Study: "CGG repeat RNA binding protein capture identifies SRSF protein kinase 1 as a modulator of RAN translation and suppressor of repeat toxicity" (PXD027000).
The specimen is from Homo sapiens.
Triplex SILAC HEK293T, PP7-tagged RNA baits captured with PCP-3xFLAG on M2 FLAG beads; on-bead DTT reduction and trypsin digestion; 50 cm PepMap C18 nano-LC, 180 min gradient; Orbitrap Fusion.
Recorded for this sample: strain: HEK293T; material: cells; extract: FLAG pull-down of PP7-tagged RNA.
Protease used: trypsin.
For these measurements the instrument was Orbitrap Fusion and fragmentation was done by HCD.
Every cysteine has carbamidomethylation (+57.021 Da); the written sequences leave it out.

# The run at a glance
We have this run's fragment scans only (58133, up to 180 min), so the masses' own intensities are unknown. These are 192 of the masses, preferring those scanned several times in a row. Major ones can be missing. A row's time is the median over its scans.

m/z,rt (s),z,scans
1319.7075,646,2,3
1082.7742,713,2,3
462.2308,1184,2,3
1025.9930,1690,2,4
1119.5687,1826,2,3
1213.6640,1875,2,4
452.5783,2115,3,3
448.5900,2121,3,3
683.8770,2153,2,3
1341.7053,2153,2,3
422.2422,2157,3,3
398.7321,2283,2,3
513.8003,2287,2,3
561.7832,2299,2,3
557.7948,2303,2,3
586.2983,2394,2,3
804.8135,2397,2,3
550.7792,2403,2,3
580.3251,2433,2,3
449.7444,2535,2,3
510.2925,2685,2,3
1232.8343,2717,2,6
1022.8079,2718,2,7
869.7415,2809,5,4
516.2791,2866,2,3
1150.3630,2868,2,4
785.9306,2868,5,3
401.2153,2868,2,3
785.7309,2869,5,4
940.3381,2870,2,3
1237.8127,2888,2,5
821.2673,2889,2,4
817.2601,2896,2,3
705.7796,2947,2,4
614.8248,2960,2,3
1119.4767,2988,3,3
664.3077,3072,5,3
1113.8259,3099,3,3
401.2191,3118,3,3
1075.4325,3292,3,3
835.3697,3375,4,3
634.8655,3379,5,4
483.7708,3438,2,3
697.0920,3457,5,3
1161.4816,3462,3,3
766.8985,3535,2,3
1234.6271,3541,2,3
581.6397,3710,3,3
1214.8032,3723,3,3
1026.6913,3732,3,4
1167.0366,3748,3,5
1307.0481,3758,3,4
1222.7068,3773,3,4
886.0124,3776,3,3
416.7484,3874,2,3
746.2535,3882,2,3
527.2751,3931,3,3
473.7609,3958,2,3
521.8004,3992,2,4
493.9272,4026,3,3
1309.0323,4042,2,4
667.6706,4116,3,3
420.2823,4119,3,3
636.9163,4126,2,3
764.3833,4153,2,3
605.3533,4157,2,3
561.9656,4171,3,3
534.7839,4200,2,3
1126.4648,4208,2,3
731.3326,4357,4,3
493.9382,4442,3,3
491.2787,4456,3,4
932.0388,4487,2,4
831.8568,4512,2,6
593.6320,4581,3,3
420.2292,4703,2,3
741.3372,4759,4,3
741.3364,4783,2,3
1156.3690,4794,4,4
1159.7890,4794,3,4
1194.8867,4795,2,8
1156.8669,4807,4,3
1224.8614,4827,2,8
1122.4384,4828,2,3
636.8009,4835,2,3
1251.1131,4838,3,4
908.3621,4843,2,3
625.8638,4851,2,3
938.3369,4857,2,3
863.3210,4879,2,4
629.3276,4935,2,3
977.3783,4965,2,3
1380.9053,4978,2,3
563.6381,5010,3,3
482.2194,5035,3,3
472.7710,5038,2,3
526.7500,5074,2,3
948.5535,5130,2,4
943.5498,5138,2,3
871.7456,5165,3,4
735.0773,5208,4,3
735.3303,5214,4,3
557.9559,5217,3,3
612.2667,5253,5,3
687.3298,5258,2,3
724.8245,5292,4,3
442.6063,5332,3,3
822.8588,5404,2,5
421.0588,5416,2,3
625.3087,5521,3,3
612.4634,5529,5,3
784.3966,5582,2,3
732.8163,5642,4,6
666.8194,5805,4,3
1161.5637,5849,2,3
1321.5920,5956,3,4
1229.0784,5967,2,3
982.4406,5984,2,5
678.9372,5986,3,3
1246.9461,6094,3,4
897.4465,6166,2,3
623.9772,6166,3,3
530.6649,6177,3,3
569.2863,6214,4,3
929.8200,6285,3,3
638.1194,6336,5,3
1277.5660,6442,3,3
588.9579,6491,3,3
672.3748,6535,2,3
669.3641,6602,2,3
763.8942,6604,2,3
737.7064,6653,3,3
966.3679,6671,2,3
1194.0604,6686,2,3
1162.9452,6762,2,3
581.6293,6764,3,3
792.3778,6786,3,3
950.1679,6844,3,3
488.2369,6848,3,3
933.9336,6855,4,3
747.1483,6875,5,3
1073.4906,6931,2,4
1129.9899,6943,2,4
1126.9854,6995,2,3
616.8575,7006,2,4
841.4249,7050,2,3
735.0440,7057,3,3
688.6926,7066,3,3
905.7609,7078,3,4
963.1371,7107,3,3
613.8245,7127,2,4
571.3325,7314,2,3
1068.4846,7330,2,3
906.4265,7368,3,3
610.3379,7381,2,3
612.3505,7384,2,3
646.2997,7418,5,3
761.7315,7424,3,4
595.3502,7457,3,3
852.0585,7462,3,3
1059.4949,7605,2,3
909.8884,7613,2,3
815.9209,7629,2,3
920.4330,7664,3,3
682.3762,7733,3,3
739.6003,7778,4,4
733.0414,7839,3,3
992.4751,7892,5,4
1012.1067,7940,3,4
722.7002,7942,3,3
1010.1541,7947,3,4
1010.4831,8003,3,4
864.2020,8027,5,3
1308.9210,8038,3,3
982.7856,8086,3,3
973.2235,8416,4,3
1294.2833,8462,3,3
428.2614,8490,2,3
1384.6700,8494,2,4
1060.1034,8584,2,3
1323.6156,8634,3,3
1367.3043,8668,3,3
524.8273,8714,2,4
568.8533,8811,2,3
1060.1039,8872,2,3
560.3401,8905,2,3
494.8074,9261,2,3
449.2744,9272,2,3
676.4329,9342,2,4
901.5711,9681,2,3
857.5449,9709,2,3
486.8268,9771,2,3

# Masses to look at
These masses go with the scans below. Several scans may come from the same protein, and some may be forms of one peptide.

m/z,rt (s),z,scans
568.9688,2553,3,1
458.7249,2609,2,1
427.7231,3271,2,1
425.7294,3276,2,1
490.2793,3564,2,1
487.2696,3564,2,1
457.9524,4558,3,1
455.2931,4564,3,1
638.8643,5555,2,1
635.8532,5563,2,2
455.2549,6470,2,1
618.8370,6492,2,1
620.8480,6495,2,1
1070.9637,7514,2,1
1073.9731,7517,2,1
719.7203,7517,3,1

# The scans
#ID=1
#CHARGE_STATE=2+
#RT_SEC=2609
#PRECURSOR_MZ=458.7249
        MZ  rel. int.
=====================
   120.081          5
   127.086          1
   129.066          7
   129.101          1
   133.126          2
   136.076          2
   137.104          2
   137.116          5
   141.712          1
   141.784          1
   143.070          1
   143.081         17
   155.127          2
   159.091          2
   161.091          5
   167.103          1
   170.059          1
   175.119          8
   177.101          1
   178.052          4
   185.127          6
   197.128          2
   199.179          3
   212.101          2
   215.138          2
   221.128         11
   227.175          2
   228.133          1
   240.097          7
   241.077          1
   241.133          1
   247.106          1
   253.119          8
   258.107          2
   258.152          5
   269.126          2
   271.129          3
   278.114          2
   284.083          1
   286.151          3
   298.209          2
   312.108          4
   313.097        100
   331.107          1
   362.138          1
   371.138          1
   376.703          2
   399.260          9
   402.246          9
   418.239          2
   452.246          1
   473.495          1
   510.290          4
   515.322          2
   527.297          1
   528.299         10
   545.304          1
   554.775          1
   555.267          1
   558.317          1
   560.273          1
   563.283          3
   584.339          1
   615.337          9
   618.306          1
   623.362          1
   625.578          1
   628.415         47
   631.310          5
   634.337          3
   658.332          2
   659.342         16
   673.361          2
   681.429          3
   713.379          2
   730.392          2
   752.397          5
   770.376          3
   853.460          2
Candidate sequences: {"EQMETIR(+10)": "99%"}
From: Probable ATP-dependent RNA helicase DDX41 (DDX41, Q9UJV9)
Interpreted peaks: 185.127 is y1 +R(+10); 298.209 is y2 +I; 399.260 is y3 +T; 528.299 is y4 +E; 659.342 is y5 +M; 258.107 is b2 +EQ; 510.290 is y4-H2O; 770.376 is y6-NH3; 240.097 is b2-H2O; 241.077 is b2-NH3; 371.138 is b3-H2O

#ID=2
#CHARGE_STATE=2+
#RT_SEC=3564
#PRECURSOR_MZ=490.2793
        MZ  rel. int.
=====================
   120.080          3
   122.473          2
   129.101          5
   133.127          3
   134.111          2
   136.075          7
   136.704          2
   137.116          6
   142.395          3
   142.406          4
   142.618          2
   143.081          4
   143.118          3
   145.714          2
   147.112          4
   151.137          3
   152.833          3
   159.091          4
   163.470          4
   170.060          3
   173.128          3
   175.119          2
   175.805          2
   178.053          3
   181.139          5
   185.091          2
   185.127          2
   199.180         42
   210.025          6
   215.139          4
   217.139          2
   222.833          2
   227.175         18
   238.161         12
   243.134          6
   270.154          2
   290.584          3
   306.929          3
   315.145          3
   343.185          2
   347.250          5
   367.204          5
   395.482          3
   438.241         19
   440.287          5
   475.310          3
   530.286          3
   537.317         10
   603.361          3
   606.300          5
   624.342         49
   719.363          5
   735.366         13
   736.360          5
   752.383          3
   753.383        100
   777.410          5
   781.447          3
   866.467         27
Candidate sequences: {"ILESVAEGR(+6)": "99%"}
From: Probable ATP-dependent RNA helicase DDX41 (DDX41, Q9UJV9)
Interpreted peaks: 181.139 is y1 +R(+6); 238.161 is y2 +G; 367.204 is y3 +E; 438.241 is y4 +A; 624.342 is y6 +SV; 753.383 is y7 +E; 866.467 is y8 +L; 227.175 is b2 +IL; 736.360 is y7-NH3; 199.180 is a2; 215.139 is LE-CO internal; 243.134 is LE internal

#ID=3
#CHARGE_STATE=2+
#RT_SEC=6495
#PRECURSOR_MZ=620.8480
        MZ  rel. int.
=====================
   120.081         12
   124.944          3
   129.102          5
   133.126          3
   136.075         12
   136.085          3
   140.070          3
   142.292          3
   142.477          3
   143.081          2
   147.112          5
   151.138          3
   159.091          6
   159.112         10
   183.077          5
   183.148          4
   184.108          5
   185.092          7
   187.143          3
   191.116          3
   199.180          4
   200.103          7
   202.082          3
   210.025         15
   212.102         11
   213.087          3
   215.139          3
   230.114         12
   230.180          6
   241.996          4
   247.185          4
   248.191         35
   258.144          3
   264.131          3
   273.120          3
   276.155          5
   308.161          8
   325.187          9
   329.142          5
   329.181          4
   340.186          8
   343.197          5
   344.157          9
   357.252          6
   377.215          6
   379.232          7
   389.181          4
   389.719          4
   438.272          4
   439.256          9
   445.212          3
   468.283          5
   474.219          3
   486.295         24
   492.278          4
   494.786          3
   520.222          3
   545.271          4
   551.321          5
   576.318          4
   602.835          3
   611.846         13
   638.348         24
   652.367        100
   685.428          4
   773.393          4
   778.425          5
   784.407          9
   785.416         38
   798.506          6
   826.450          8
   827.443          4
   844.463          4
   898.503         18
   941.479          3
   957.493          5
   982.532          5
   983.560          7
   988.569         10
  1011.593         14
Candidate sequences: {"QTLLFSATMPK(+4)": "99%"}
From: Probable ATP-dependent RNA helicase DDX41 (DDX41, Q9UJV9)
Interpreted peaks: 151.138 is y1 +K(+4); 248.191 is y2 +P; 379.232 is y3 +M; 551.321 is y5 +AT; 638.348 is y6 +S; 785.416 is y7 +F; 898.503 is y8 +L; 1011.593 is y9 +L; 230.114 is b2 +QT; 343.197 is b3 +L; 133.126 is y1-H2O; 230.180 is y2-H2O; 212.102 is b2-H2O; 213.087 is b2-NH3; 325.187 is b3-H2O; 438.272 is b4-H2O; 439.256 is b4-NH3; 844.463 is b8-H2O; 611.846 is precursor-H2O^2; 120.081 is imm(F)

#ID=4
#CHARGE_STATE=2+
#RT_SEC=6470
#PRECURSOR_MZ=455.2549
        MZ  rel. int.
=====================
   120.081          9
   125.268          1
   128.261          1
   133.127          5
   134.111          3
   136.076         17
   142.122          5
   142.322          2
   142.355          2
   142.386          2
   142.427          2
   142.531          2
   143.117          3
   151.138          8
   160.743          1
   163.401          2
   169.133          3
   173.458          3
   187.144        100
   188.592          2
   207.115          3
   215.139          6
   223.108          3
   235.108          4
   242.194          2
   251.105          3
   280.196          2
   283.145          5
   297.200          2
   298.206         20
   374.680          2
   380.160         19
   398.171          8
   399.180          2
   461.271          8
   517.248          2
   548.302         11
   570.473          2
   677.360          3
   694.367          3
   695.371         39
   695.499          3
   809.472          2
Candidate sequences: {"TIFSYFK(+4)": "99%"}
From: Probable ATP-dependent RNA helicase DDX41 (DDX41, Q9UJV9)
Interpreted peaks: 151.138 is y1 +K(+4); 298.206 is y2 +F; 461.271 is y3 +Y; 548.302 is y4 +S; 695.371 is y5 +F; 215.139 is b2 +TI; 133.127 is y1-H2O; 134.111 is y1-NH3; 280.196 is y2-H2O; 677.360 is y5-H2O; 187.144 is a2; 207.115 is FS-CO internal; 235.108 is FS internal; 380.160 is FSY-H2O internal; 398.171 is FSY internal; 120.081 is imm(F); 136.076 is imm(Y)

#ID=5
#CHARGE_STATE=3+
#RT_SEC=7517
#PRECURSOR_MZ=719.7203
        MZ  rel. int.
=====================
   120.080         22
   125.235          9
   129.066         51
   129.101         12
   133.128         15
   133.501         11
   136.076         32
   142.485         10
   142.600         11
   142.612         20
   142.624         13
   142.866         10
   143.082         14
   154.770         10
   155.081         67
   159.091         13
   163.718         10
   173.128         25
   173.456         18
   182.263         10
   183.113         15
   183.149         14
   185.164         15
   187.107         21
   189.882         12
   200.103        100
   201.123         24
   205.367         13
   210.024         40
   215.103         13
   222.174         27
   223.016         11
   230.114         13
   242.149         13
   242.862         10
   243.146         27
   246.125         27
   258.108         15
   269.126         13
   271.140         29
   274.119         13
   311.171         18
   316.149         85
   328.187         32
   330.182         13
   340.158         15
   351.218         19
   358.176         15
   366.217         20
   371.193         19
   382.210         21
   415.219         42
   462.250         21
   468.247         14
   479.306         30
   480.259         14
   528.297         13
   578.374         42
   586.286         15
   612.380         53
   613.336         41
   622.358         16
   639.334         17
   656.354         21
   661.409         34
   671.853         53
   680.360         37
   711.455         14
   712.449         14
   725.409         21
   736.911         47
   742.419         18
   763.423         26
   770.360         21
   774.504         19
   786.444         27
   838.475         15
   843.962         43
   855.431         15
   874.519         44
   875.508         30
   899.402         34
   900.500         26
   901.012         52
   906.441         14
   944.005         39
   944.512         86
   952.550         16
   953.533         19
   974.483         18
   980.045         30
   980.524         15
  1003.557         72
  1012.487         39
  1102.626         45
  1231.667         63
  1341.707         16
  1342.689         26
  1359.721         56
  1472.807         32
Candidate sequences: {"AGAASLDVIQEVEYVK(+4)EEAK(+4)": "99%"}
From: Probable ATP-dependent RNA helicase DDX41 (DDX41, Q9UJV9)
Interpreted peaks: 222.174 is y2 +AK(+4); 351.218 is y3 +E; 480.259 is y4 +E; 612.380 is y5 +K(+4); 711.455 is y6 +V; 874.519 is y7 +Y; 1003.557 is y8 +E; 1102.626 is y9 +V; 1231.667 is y10 +E; 1359.721 is y11 +Q; 680.360 is y11^2; 1472.807 is y12 +I; 736.911 is y12^2; 786.444 is y13^2 +V; 843.962 is y14^2 +D; 900.500 is y15^2 +L; 944.005 is y16^2 +S; 129.066 is b2 +AG; 200.103 is b3 +A; 271.140 is b4 +A; 358.176 is b5 +S; 586.286 is b7 +LD; 133.128 is y1-H2O; 462.250 is y4-H2O; 1341.707 is y11-H2O; 1342.689 is y11-NH3; 671.853 is y11-NH3^2; 340.158 is b5-H2O; 243.146 is a4; 230.114 is AAS internal; 316.149 is SLD internal; 328.187 is LDV internal; 371.193 is IQE internal; 415.219 is SLDV internal; 136.076 is imm(Y); 944.512 is y16^2 13C

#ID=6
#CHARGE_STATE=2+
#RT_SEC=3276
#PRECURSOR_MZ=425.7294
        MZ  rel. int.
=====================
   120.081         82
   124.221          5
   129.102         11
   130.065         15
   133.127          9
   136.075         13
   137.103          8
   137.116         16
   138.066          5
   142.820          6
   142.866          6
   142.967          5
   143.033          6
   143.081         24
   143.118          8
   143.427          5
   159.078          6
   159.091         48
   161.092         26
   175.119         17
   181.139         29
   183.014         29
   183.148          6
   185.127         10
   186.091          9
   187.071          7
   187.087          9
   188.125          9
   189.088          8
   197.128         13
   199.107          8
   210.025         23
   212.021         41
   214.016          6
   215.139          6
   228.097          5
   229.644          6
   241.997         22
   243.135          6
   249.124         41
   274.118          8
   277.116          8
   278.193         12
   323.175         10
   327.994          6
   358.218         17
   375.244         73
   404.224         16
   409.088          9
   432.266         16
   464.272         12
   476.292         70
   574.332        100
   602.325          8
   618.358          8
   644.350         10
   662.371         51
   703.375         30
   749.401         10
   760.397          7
Candidate sequences: {"TSWTPPR(+6)": "99%"}
From: Probable ATP-dependent RNA helicase DDX41 (DDX41, Q9UJV9)
Interpreted peaks: 181.139 is y1 +R(+6); 278.193 is y2 +P; 375.244 is y3 +P; 476.292 is y4 +T; 662.371 is y5 +W; 749.401 is y6 +S; 189.088 is b2 +TS; 358.218 is y3-NH3; 229.644 is y4-H2O^2; 323.175 is y5-NH3^2; 161.092 is a2; 159.091 is imm(W)

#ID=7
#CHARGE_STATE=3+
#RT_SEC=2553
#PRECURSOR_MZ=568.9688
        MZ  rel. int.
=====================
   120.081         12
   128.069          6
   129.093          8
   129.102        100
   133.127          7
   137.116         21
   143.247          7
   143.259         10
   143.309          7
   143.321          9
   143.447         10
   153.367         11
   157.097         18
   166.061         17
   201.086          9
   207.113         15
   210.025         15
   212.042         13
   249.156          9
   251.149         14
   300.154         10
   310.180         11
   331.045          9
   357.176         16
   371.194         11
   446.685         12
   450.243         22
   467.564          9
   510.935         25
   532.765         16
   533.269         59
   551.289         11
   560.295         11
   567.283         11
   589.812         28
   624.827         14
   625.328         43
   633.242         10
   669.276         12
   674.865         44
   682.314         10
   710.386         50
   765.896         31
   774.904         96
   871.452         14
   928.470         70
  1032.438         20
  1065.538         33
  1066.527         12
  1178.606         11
Candidate sequences: {"GVEAVAIHGGK(+4)DQEER(+6)": "99%"}
From: Probable ATP-dependent RNA helicase DDX41 (DDX41, Q9UJV9)
Interpreted peaks: 310.180 is y2 +ER(+6); 567.283 is y4 +QE; 682.314 is y5 +D; 871.452 is y7 +GK(+4); 928.470 is y8 +G; 1065.538 is y9 +H; 533.269 is y9^2; 1178.606 is y10 +I; 589.812 is y10^2; 625.328 is y11^2 +A; 674.865 is y12^2 +V; 710.386 is y13^2 +A; 774.904 is y14^2 +E; 157.097 is b2 +GV; 357.176 is b4 +EA; 765.896 is y14-H2O^2; 624.827 is b13-H2O^2; 129.102 is a2; 201.086 is EA internal; 251.149 is IH internal; 300.154 is VEA internal; 371.194 is EAVA internal

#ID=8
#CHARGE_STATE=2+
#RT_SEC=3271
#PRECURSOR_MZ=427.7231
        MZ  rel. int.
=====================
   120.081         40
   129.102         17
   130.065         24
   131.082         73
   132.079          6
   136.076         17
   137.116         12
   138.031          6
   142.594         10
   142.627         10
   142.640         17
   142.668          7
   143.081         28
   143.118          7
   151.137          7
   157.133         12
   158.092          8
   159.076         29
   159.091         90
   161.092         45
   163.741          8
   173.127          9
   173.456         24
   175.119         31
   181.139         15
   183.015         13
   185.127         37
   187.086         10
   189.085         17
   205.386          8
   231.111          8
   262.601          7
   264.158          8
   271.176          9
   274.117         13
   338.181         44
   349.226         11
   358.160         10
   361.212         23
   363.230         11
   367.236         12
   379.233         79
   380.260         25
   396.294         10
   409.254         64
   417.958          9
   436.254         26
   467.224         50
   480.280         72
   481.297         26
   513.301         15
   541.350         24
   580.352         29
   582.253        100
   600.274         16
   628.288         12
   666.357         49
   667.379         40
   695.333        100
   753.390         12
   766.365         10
Compared with scan 6, the neutral mass is about 3.99 Da heavier. Shared peaks include that scan's b2. Shifted by that mass: that scan's y1 to 185.127, y3 to 379.233, y4 to 480.280, y5 to 666.357, y6 to 753.390.
Candidate sequences: {"TSWTPPR(+10)": "99%"}
From: Probable ATP-dependent RNA helicase DDX41 (DDX41, Q9UJV9)
Interpreted peaks: 185.127 is y1 +R(+10); 379.233 is y3 +PP; 480.280 is y4 +T; 666.357 is y5 +W; 753.390 is y6 +S; 189.085 is b2 +TS; 161.092 is a2; 159.091 is imm(W)

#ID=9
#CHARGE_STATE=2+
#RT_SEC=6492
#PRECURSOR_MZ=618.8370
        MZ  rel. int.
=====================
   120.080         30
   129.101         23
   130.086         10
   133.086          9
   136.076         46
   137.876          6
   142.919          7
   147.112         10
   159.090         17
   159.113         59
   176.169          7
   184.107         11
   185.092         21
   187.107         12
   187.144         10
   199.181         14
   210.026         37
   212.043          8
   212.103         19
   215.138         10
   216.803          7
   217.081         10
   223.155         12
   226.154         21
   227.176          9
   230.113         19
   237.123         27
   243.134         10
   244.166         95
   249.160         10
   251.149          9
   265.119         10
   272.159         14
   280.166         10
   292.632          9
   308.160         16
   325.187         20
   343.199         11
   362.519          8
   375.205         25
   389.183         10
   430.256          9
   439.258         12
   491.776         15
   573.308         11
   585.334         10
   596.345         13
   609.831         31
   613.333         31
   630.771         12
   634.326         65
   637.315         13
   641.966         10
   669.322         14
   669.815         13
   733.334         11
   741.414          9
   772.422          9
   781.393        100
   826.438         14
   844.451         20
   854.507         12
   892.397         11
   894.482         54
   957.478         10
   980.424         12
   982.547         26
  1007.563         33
Against scan 3, the neutral mass is about 4.02 Da lighter. Recurring here: that scan's b2 and b3. Shifted by that mass: scan 3's y1 to 147.112, y2 to 244.166, y3 to 375.205, y6 to 634.326, y7 to 781.393.
Candidate sequences: {"QTLLFSATMPK": "99%"}
From: Probable ATP-dependent RNA helicase DDX41 (DDX41, Q9UJV9)
Interpreted peaks: 147.112 is y1 +K; 244.166 is y2 +P; 375.205 is y3 +M; 634.326 is y6 +SAT; 781.393 is y7 +F; 894.482 is y8 +L; 1007.563 is y9 +L; 230.113 is b2 +QT; 343.199 is b3 +L; 129.101 is y1-H2O; 130.086 is y1-NH3; 226.154 is y2-H2O; 212.103 is b2-H2O; 325.187 is b3-H2O; 439.258 is b4-NH3; 585.334 is b5-H2O; 844.451 is b8-H2O; 609.831 is precursor-H2O^2; 187.144 is TL-CO internal; 199.181 is LL-CO internal; 215.138 is TL internal; 227.176 is LL internal; 120.080 is imm(F)

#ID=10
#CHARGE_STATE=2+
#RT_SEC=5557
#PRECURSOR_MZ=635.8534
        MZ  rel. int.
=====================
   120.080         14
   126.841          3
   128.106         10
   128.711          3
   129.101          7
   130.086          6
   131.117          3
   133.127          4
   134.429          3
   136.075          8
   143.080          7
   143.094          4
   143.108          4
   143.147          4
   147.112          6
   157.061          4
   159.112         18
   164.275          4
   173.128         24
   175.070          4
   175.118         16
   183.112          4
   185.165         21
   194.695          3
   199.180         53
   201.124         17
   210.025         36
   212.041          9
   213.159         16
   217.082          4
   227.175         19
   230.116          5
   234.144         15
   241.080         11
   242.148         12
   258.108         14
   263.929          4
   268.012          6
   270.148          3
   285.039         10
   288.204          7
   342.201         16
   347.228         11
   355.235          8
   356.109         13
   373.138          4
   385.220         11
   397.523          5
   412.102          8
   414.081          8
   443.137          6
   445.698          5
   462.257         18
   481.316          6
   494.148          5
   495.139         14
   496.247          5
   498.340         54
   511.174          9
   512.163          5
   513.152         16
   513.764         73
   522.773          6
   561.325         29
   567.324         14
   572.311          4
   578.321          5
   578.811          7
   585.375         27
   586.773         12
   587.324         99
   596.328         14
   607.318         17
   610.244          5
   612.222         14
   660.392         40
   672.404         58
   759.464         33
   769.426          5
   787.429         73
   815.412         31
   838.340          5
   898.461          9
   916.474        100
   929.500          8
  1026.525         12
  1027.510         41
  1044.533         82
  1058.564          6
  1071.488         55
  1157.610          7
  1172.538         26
Candidate sequences: {"LLQEDSSPLLR": "99%"}
From: Probable ATP-dependent RNA helicase DDX41 (DDX41, Q9UJV9)
Interpreted peaks: 175.118 is y1 +R; 288.204 is y2 +L; 498.340 is y4 +PL; 585.375 is y5 +S; 672.404 is y6 +S; 787.429 is y7 +D; 916.474 is y8 +E; 1044.533 is y9 +Q; 522.773 is y9^2; 1157.610 is y10 +L; 227.175 is b2 +LL; 355.235 is b3 +Q; 481.316 is y4-NH3; 769.426 is y7-H2O; 385.220 is y7-H2O^2; 898.461 is y8-H2O; 1026.525 is y9-H2O; 1027.510 is y9-NH3; 513.764 is y9-H2O^2; 199.180 is a2; 157.061 is SS-H2O internal; 175.070 is SS internal; 230.116 is QE-CO internal; 242.148 is LQ internal; 258.108 is QE internal; 373.138 is QED internal

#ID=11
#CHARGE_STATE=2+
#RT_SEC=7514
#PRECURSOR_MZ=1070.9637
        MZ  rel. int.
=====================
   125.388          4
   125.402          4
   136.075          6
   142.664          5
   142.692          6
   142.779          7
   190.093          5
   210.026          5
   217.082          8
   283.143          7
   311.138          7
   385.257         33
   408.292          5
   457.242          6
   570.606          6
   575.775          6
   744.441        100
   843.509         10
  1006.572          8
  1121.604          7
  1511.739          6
Candidate sequences: {"SEAEDEDDEDYVPYVPLR": "90%"}
From: Probable ATP-dependent RNA helicase DDX41 (DDX41, Q9UJV9)
Interpreted peaks: 385.257 is y3 +PLR; 744.441 is y6 +PYV; 843.509 is y7 +V; 1006.572 is y8 +Y; 1121.604 is y9 +D; 217.082 is b2 +SE; 457.242 is PYVP internal; 136.075 is imm(Y)

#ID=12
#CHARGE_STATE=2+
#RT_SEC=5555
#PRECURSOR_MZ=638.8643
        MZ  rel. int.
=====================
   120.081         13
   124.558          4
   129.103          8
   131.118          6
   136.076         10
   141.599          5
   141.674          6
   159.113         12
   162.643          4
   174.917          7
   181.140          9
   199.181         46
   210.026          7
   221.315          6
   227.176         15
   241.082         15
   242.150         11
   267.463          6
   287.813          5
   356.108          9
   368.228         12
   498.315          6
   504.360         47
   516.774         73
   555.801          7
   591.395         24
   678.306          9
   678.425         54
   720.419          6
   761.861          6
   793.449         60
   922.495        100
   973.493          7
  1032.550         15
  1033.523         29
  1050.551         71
Relative to scan 10, this peptide measures about 6.02 Da heavier. Recurring here: that scan's b2. Moved by the same mass: that scan's y1 to 181.140, y4 to 504.360, y5 to 591.395, y6 to 678.425, y7 to 793.449.
Candidate sequences: {"LLQEDSSPLLR(+6)": "99%"}
From: Probable ATP-dependent RNA helicase DDX41 (DDX41, Q9UJV9)
Interpreted peaks: 181.140 is y1 +R(+6); 504.360 is y4 +PLL; 591.395 is y5 +S; 678.425 is y6 +S; 793.449 is y7 +D; 922.495 is y8 +E; 1050.551 is y9 +Q; 227.176 is b2 +LL; 1032.550 is y9-H2O; 1033.523 is y9-NH3; 516.774 is y9-H2O^2; 199.181 is a2; 242.150 is LQ internal

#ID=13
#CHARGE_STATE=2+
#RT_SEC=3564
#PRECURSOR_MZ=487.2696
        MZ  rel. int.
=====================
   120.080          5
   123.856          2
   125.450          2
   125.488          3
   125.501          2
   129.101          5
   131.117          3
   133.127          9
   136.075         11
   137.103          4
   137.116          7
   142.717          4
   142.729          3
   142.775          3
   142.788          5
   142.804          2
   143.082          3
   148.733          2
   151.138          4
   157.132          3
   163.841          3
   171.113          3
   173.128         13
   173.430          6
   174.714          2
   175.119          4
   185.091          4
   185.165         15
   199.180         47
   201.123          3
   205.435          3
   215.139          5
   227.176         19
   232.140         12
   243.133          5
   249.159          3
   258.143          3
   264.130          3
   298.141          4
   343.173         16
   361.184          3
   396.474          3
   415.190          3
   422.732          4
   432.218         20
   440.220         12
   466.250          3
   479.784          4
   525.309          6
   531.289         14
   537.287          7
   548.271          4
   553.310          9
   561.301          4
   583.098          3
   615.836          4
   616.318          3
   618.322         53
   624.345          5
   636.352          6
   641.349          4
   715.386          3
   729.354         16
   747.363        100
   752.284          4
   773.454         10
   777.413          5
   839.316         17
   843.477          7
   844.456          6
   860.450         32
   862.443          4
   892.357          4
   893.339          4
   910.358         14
Against scan 2, the neutral mass is about 6.02 Da lighter. Recurring here: scan 2's b2. Moved by the same mass: that scan's y1 to 175.119, y2 to 232.140, y3 to 361.184, y4 to 432.218, y6 to 618.322.
Candidate sequences: {"ILESVAEGR": "99%"}
From: Probable ATP-dependent RNA helicase DDX41 (DDX41, Q9UJV9)
Interpreted peaks: 175.119 is y1 +R; 232.140 is y2 +G; 361.184 is y3 +E; 432.218 is y4 +A; 531.289 is y5 +V; 618.322 is y6 +S; 747.363 is y7 +E; 860.450 is y8 +L; 227.176 is b2 +IL; 343.173 is y3-H2O; 415.190 is y4-NH3; 729.354 is y7-H2O; 199.180 is a2; 171.113 is VA internal; 215.139 is LE-CO internal; 243.133 is LE internal; 258.143 is SVA internal

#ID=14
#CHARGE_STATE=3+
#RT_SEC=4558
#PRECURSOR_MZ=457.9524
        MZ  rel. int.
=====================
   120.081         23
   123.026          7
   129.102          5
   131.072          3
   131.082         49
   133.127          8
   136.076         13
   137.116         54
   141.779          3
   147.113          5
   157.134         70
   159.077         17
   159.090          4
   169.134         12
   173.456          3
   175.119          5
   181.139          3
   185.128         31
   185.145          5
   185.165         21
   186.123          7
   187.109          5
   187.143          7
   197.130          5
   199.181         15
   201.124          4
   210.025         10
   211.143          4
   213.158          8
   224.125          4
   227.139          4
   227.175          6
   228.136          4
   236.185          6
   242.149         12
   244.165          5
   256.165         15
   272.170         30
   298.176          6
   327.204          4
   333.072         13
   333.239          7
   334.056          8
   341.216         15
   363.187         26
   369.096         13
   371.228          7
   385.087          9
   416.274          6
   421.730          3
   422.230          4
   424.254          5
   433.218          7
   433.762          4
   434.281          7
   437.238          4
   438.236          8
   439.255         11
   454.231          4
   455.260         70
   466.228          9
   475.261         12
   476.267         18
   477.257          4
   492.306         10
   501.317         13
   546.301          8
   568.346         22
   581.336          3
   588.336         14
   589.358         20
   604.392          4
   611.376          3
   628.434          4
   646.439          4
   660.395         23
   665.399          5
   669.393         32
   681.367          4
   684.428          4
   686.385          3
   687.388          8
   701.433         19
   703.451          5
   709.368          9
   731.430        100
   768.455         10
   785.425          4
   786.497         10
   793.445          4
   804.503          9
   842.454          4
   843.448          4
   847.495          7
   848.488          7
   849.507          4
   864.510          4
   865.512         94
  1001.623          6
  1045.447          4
Candidate sequences: {"SALVK(+8)PVTINVGR(+10)": "99%"}
From: Probable ATP-dependent RNA helicase DDX41 (DDX41, Q9UJV9)
Interpreted peaks: 185.128 is y1 +R(+10); 242.149 is y2 +G; 341.216 is y3 +V; 455.260 is y4 +N; 228.136 is y4^2; 568.346 is y5 +I; 669.393 is y6 +T; 768.455 is y7 +V; 865.512 is y8 +P; 1001.623 is y9 +K(+8); 501.317 is y9^2; 159.077 is b2 +SA; 371.228 is b4 +LV; 604.392 is b6 +K(+8)P; 703.451 is b7 +V; 804.503 is b8 +T; 438.236 is y4-NH3; 847.495 is y8-H2O; 848.488 is y8-NH3; 424.254 is y8-H2O^2; 492.306 is y9-H2O^2; 786.497 is b8-H2O; 131.082 is a2; 244.165 is a3; 298.176 is PVT internal; 327.204 is INV internal; 333.239 is VK(+8)P internal

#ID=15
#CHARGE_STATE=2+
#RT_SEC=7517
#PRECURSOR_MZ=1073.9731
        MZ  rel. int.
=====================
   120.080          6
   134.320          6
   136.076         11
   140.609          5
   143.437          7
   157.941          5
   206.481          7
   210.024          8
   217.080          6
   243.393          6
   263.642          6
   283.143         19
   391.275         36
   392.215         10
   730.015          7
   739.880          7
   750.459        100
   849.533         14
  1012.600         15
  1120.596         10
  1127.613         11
Against scan 11, this peptide measures about 6.02 Da heavier. The peaks in common include scan 11's b2. Moved by the same mass: scan 11's y3 to 391.275, y6 to 750.459, y7 to 849.533, y8 to 1012.600, y9 to 1127.613.
Candidate sequences: {"SEAEDEDDEDYVPYVPLR(+6)": "90%"}
From: Probable ATP-dependent RNA helicase DDX41 (DDX41, Q9UJV9)
Interpreted peaks: 391.275 is y3 +PLR(+6); 750.459 is y6 +PYV; 849.533 is y7 +V; 1012.600 is y8 +Y; 1127.613 is y9 +D; 217.080 is b2 +SE; 136.076 is imm(Y)

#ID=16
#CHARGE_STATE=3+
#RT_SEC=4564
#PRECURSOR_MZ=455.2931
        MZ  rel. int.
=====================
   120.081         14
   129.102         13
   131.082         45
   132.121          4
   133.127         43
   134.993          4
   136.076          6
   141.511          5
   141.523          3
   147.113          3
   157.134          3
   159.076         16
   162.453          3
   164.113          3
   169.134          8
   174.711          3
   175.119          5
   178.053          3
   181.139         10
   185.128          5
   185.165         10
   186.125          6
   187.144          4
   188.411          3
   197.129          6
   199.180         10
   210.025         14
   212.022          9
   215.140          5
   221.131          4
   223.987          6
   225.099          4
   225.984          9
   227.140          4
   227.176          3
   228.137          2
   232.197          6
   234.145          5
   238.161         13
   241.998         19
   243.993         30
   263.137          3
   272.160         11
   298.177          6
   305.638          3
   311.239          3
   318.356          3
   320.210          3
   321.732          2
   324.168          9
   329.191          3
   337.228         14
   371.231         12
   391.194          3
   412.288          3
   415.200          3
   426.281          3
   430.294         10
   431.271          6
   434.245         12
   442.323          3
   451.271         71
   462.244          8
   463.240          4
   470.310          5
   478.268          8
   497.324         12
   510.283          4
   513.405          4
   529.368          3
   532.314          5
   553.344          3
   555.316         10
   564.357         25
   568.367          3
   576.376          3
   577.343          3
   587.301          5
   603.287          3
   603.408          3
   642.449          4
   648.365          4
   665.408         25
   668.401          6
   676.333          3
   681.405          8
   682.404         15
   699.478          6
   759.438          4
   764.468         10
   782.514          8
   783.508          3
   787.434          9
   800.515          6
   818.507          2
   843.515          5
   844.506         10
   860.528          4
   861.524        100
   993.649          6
Against scan 14, the neutral mass is about 7.98 Da lighter. The peaks in common include that scan's b2 and b4. Shifted by that mass, divided by the ion's charge: that scan's y9 to 993.649, y9^2 to 497.324.
Candidate sequences: {"SALVK(+4)PVTINVGR(+6)": "99%"}
From: Probable ATP-dependent RNA helicase DDX41 (DDX41, Q9UJV9)
Interpreted peaks: 181.139 is y1 +R(+6); 238.161 is y2 +G; 337.228 is y3 +V; 451.271 is y4 +N; 564.357 is y5 +I; 665.408 is y6 +T; 764.468 is y7 +V; 861.524 is y8 +P; 431.271 is y8^2; 993.649 is y9 +K(+4); 497.324 is y9^2; 603.408 is y11^2 +LV; 426.281 is y12^3 +A; 159.076 is b2 +SA; 272.160 is b3 +L; 371.231 is b4 +V; 699.478 is b7 +K(+4)PV; 800.515 is b8 +T; 164.113 is y1-NH3; 221.131 is y2-NH3; 434.245 is y4-NH3; 648.365 is y6-NH3; 843.515 is y8-H2O; 844.506 is y8-NH3; 782.514 is b8-H2O; 131.082 is a2; 157.134 is AL-CO internal; 169.134 is PV-CO internal; 185.128 is AL internal; 187.144 is TI-CO internal; 197.129 is PV internal; 215.140 is TI internal; 232.197 is VK(+4) internal; 298.177 is PVT internal; 430.294 is K(+4)PVT internal

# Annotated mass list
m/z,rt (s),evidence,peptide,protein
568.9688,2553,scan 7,GVEAVAIHGGK(+4)DQEER(+6),DDX41
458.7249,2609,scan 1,EQMETIR(+10),DDX41
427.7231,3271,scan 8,TSWTPPR(+10),DDX41
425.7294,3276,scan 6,TSWTPPR(+6),DDX41
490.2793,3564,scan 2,ILESVAEGR(+6),DDX41
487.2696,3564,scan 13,ILESVAEGR,DDX41
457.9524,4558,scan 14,SALVK(+8)PVTINVGR(+10),DDX41
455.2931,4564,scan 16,SALVK(+4)PVTINVGR(+6),DDX41
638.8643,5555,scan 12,LLQEDSSPLLR(+6),DDX41
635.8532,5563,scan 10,LLQEDSSPLLR,DDX41
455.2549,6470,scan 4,TIFSYFK(+4),DDX41
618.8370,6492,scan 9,QTLLFSATMPK,DDX41
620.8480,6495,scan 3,QTLLFSATMPK(+4),DDX41
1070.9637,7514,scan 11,SEAEDEDDEDYVPYVPLR,DDX41
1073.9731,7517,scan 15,SEAEDEDDEDYVPYVPLR(+6),DDX41
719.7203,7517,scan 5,AGAASLDVIQEVEYVK(+4)EEAK(+4),DDX41

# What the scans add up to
- Scans 1, 2, 3, 4, 5, 6, 7, 8, 9, 10, 11, 12, 13, 14, 15 and 16: 10 peptides of Probable ATP-dependent RNA helicase DDX41 (DDX41, Q9UJV9). These scans cover residues 23-40, 116-124, 144-150, 283-293, 305-311, 360-366, 370-380, 388-420 and 456-471 of its 622 residues.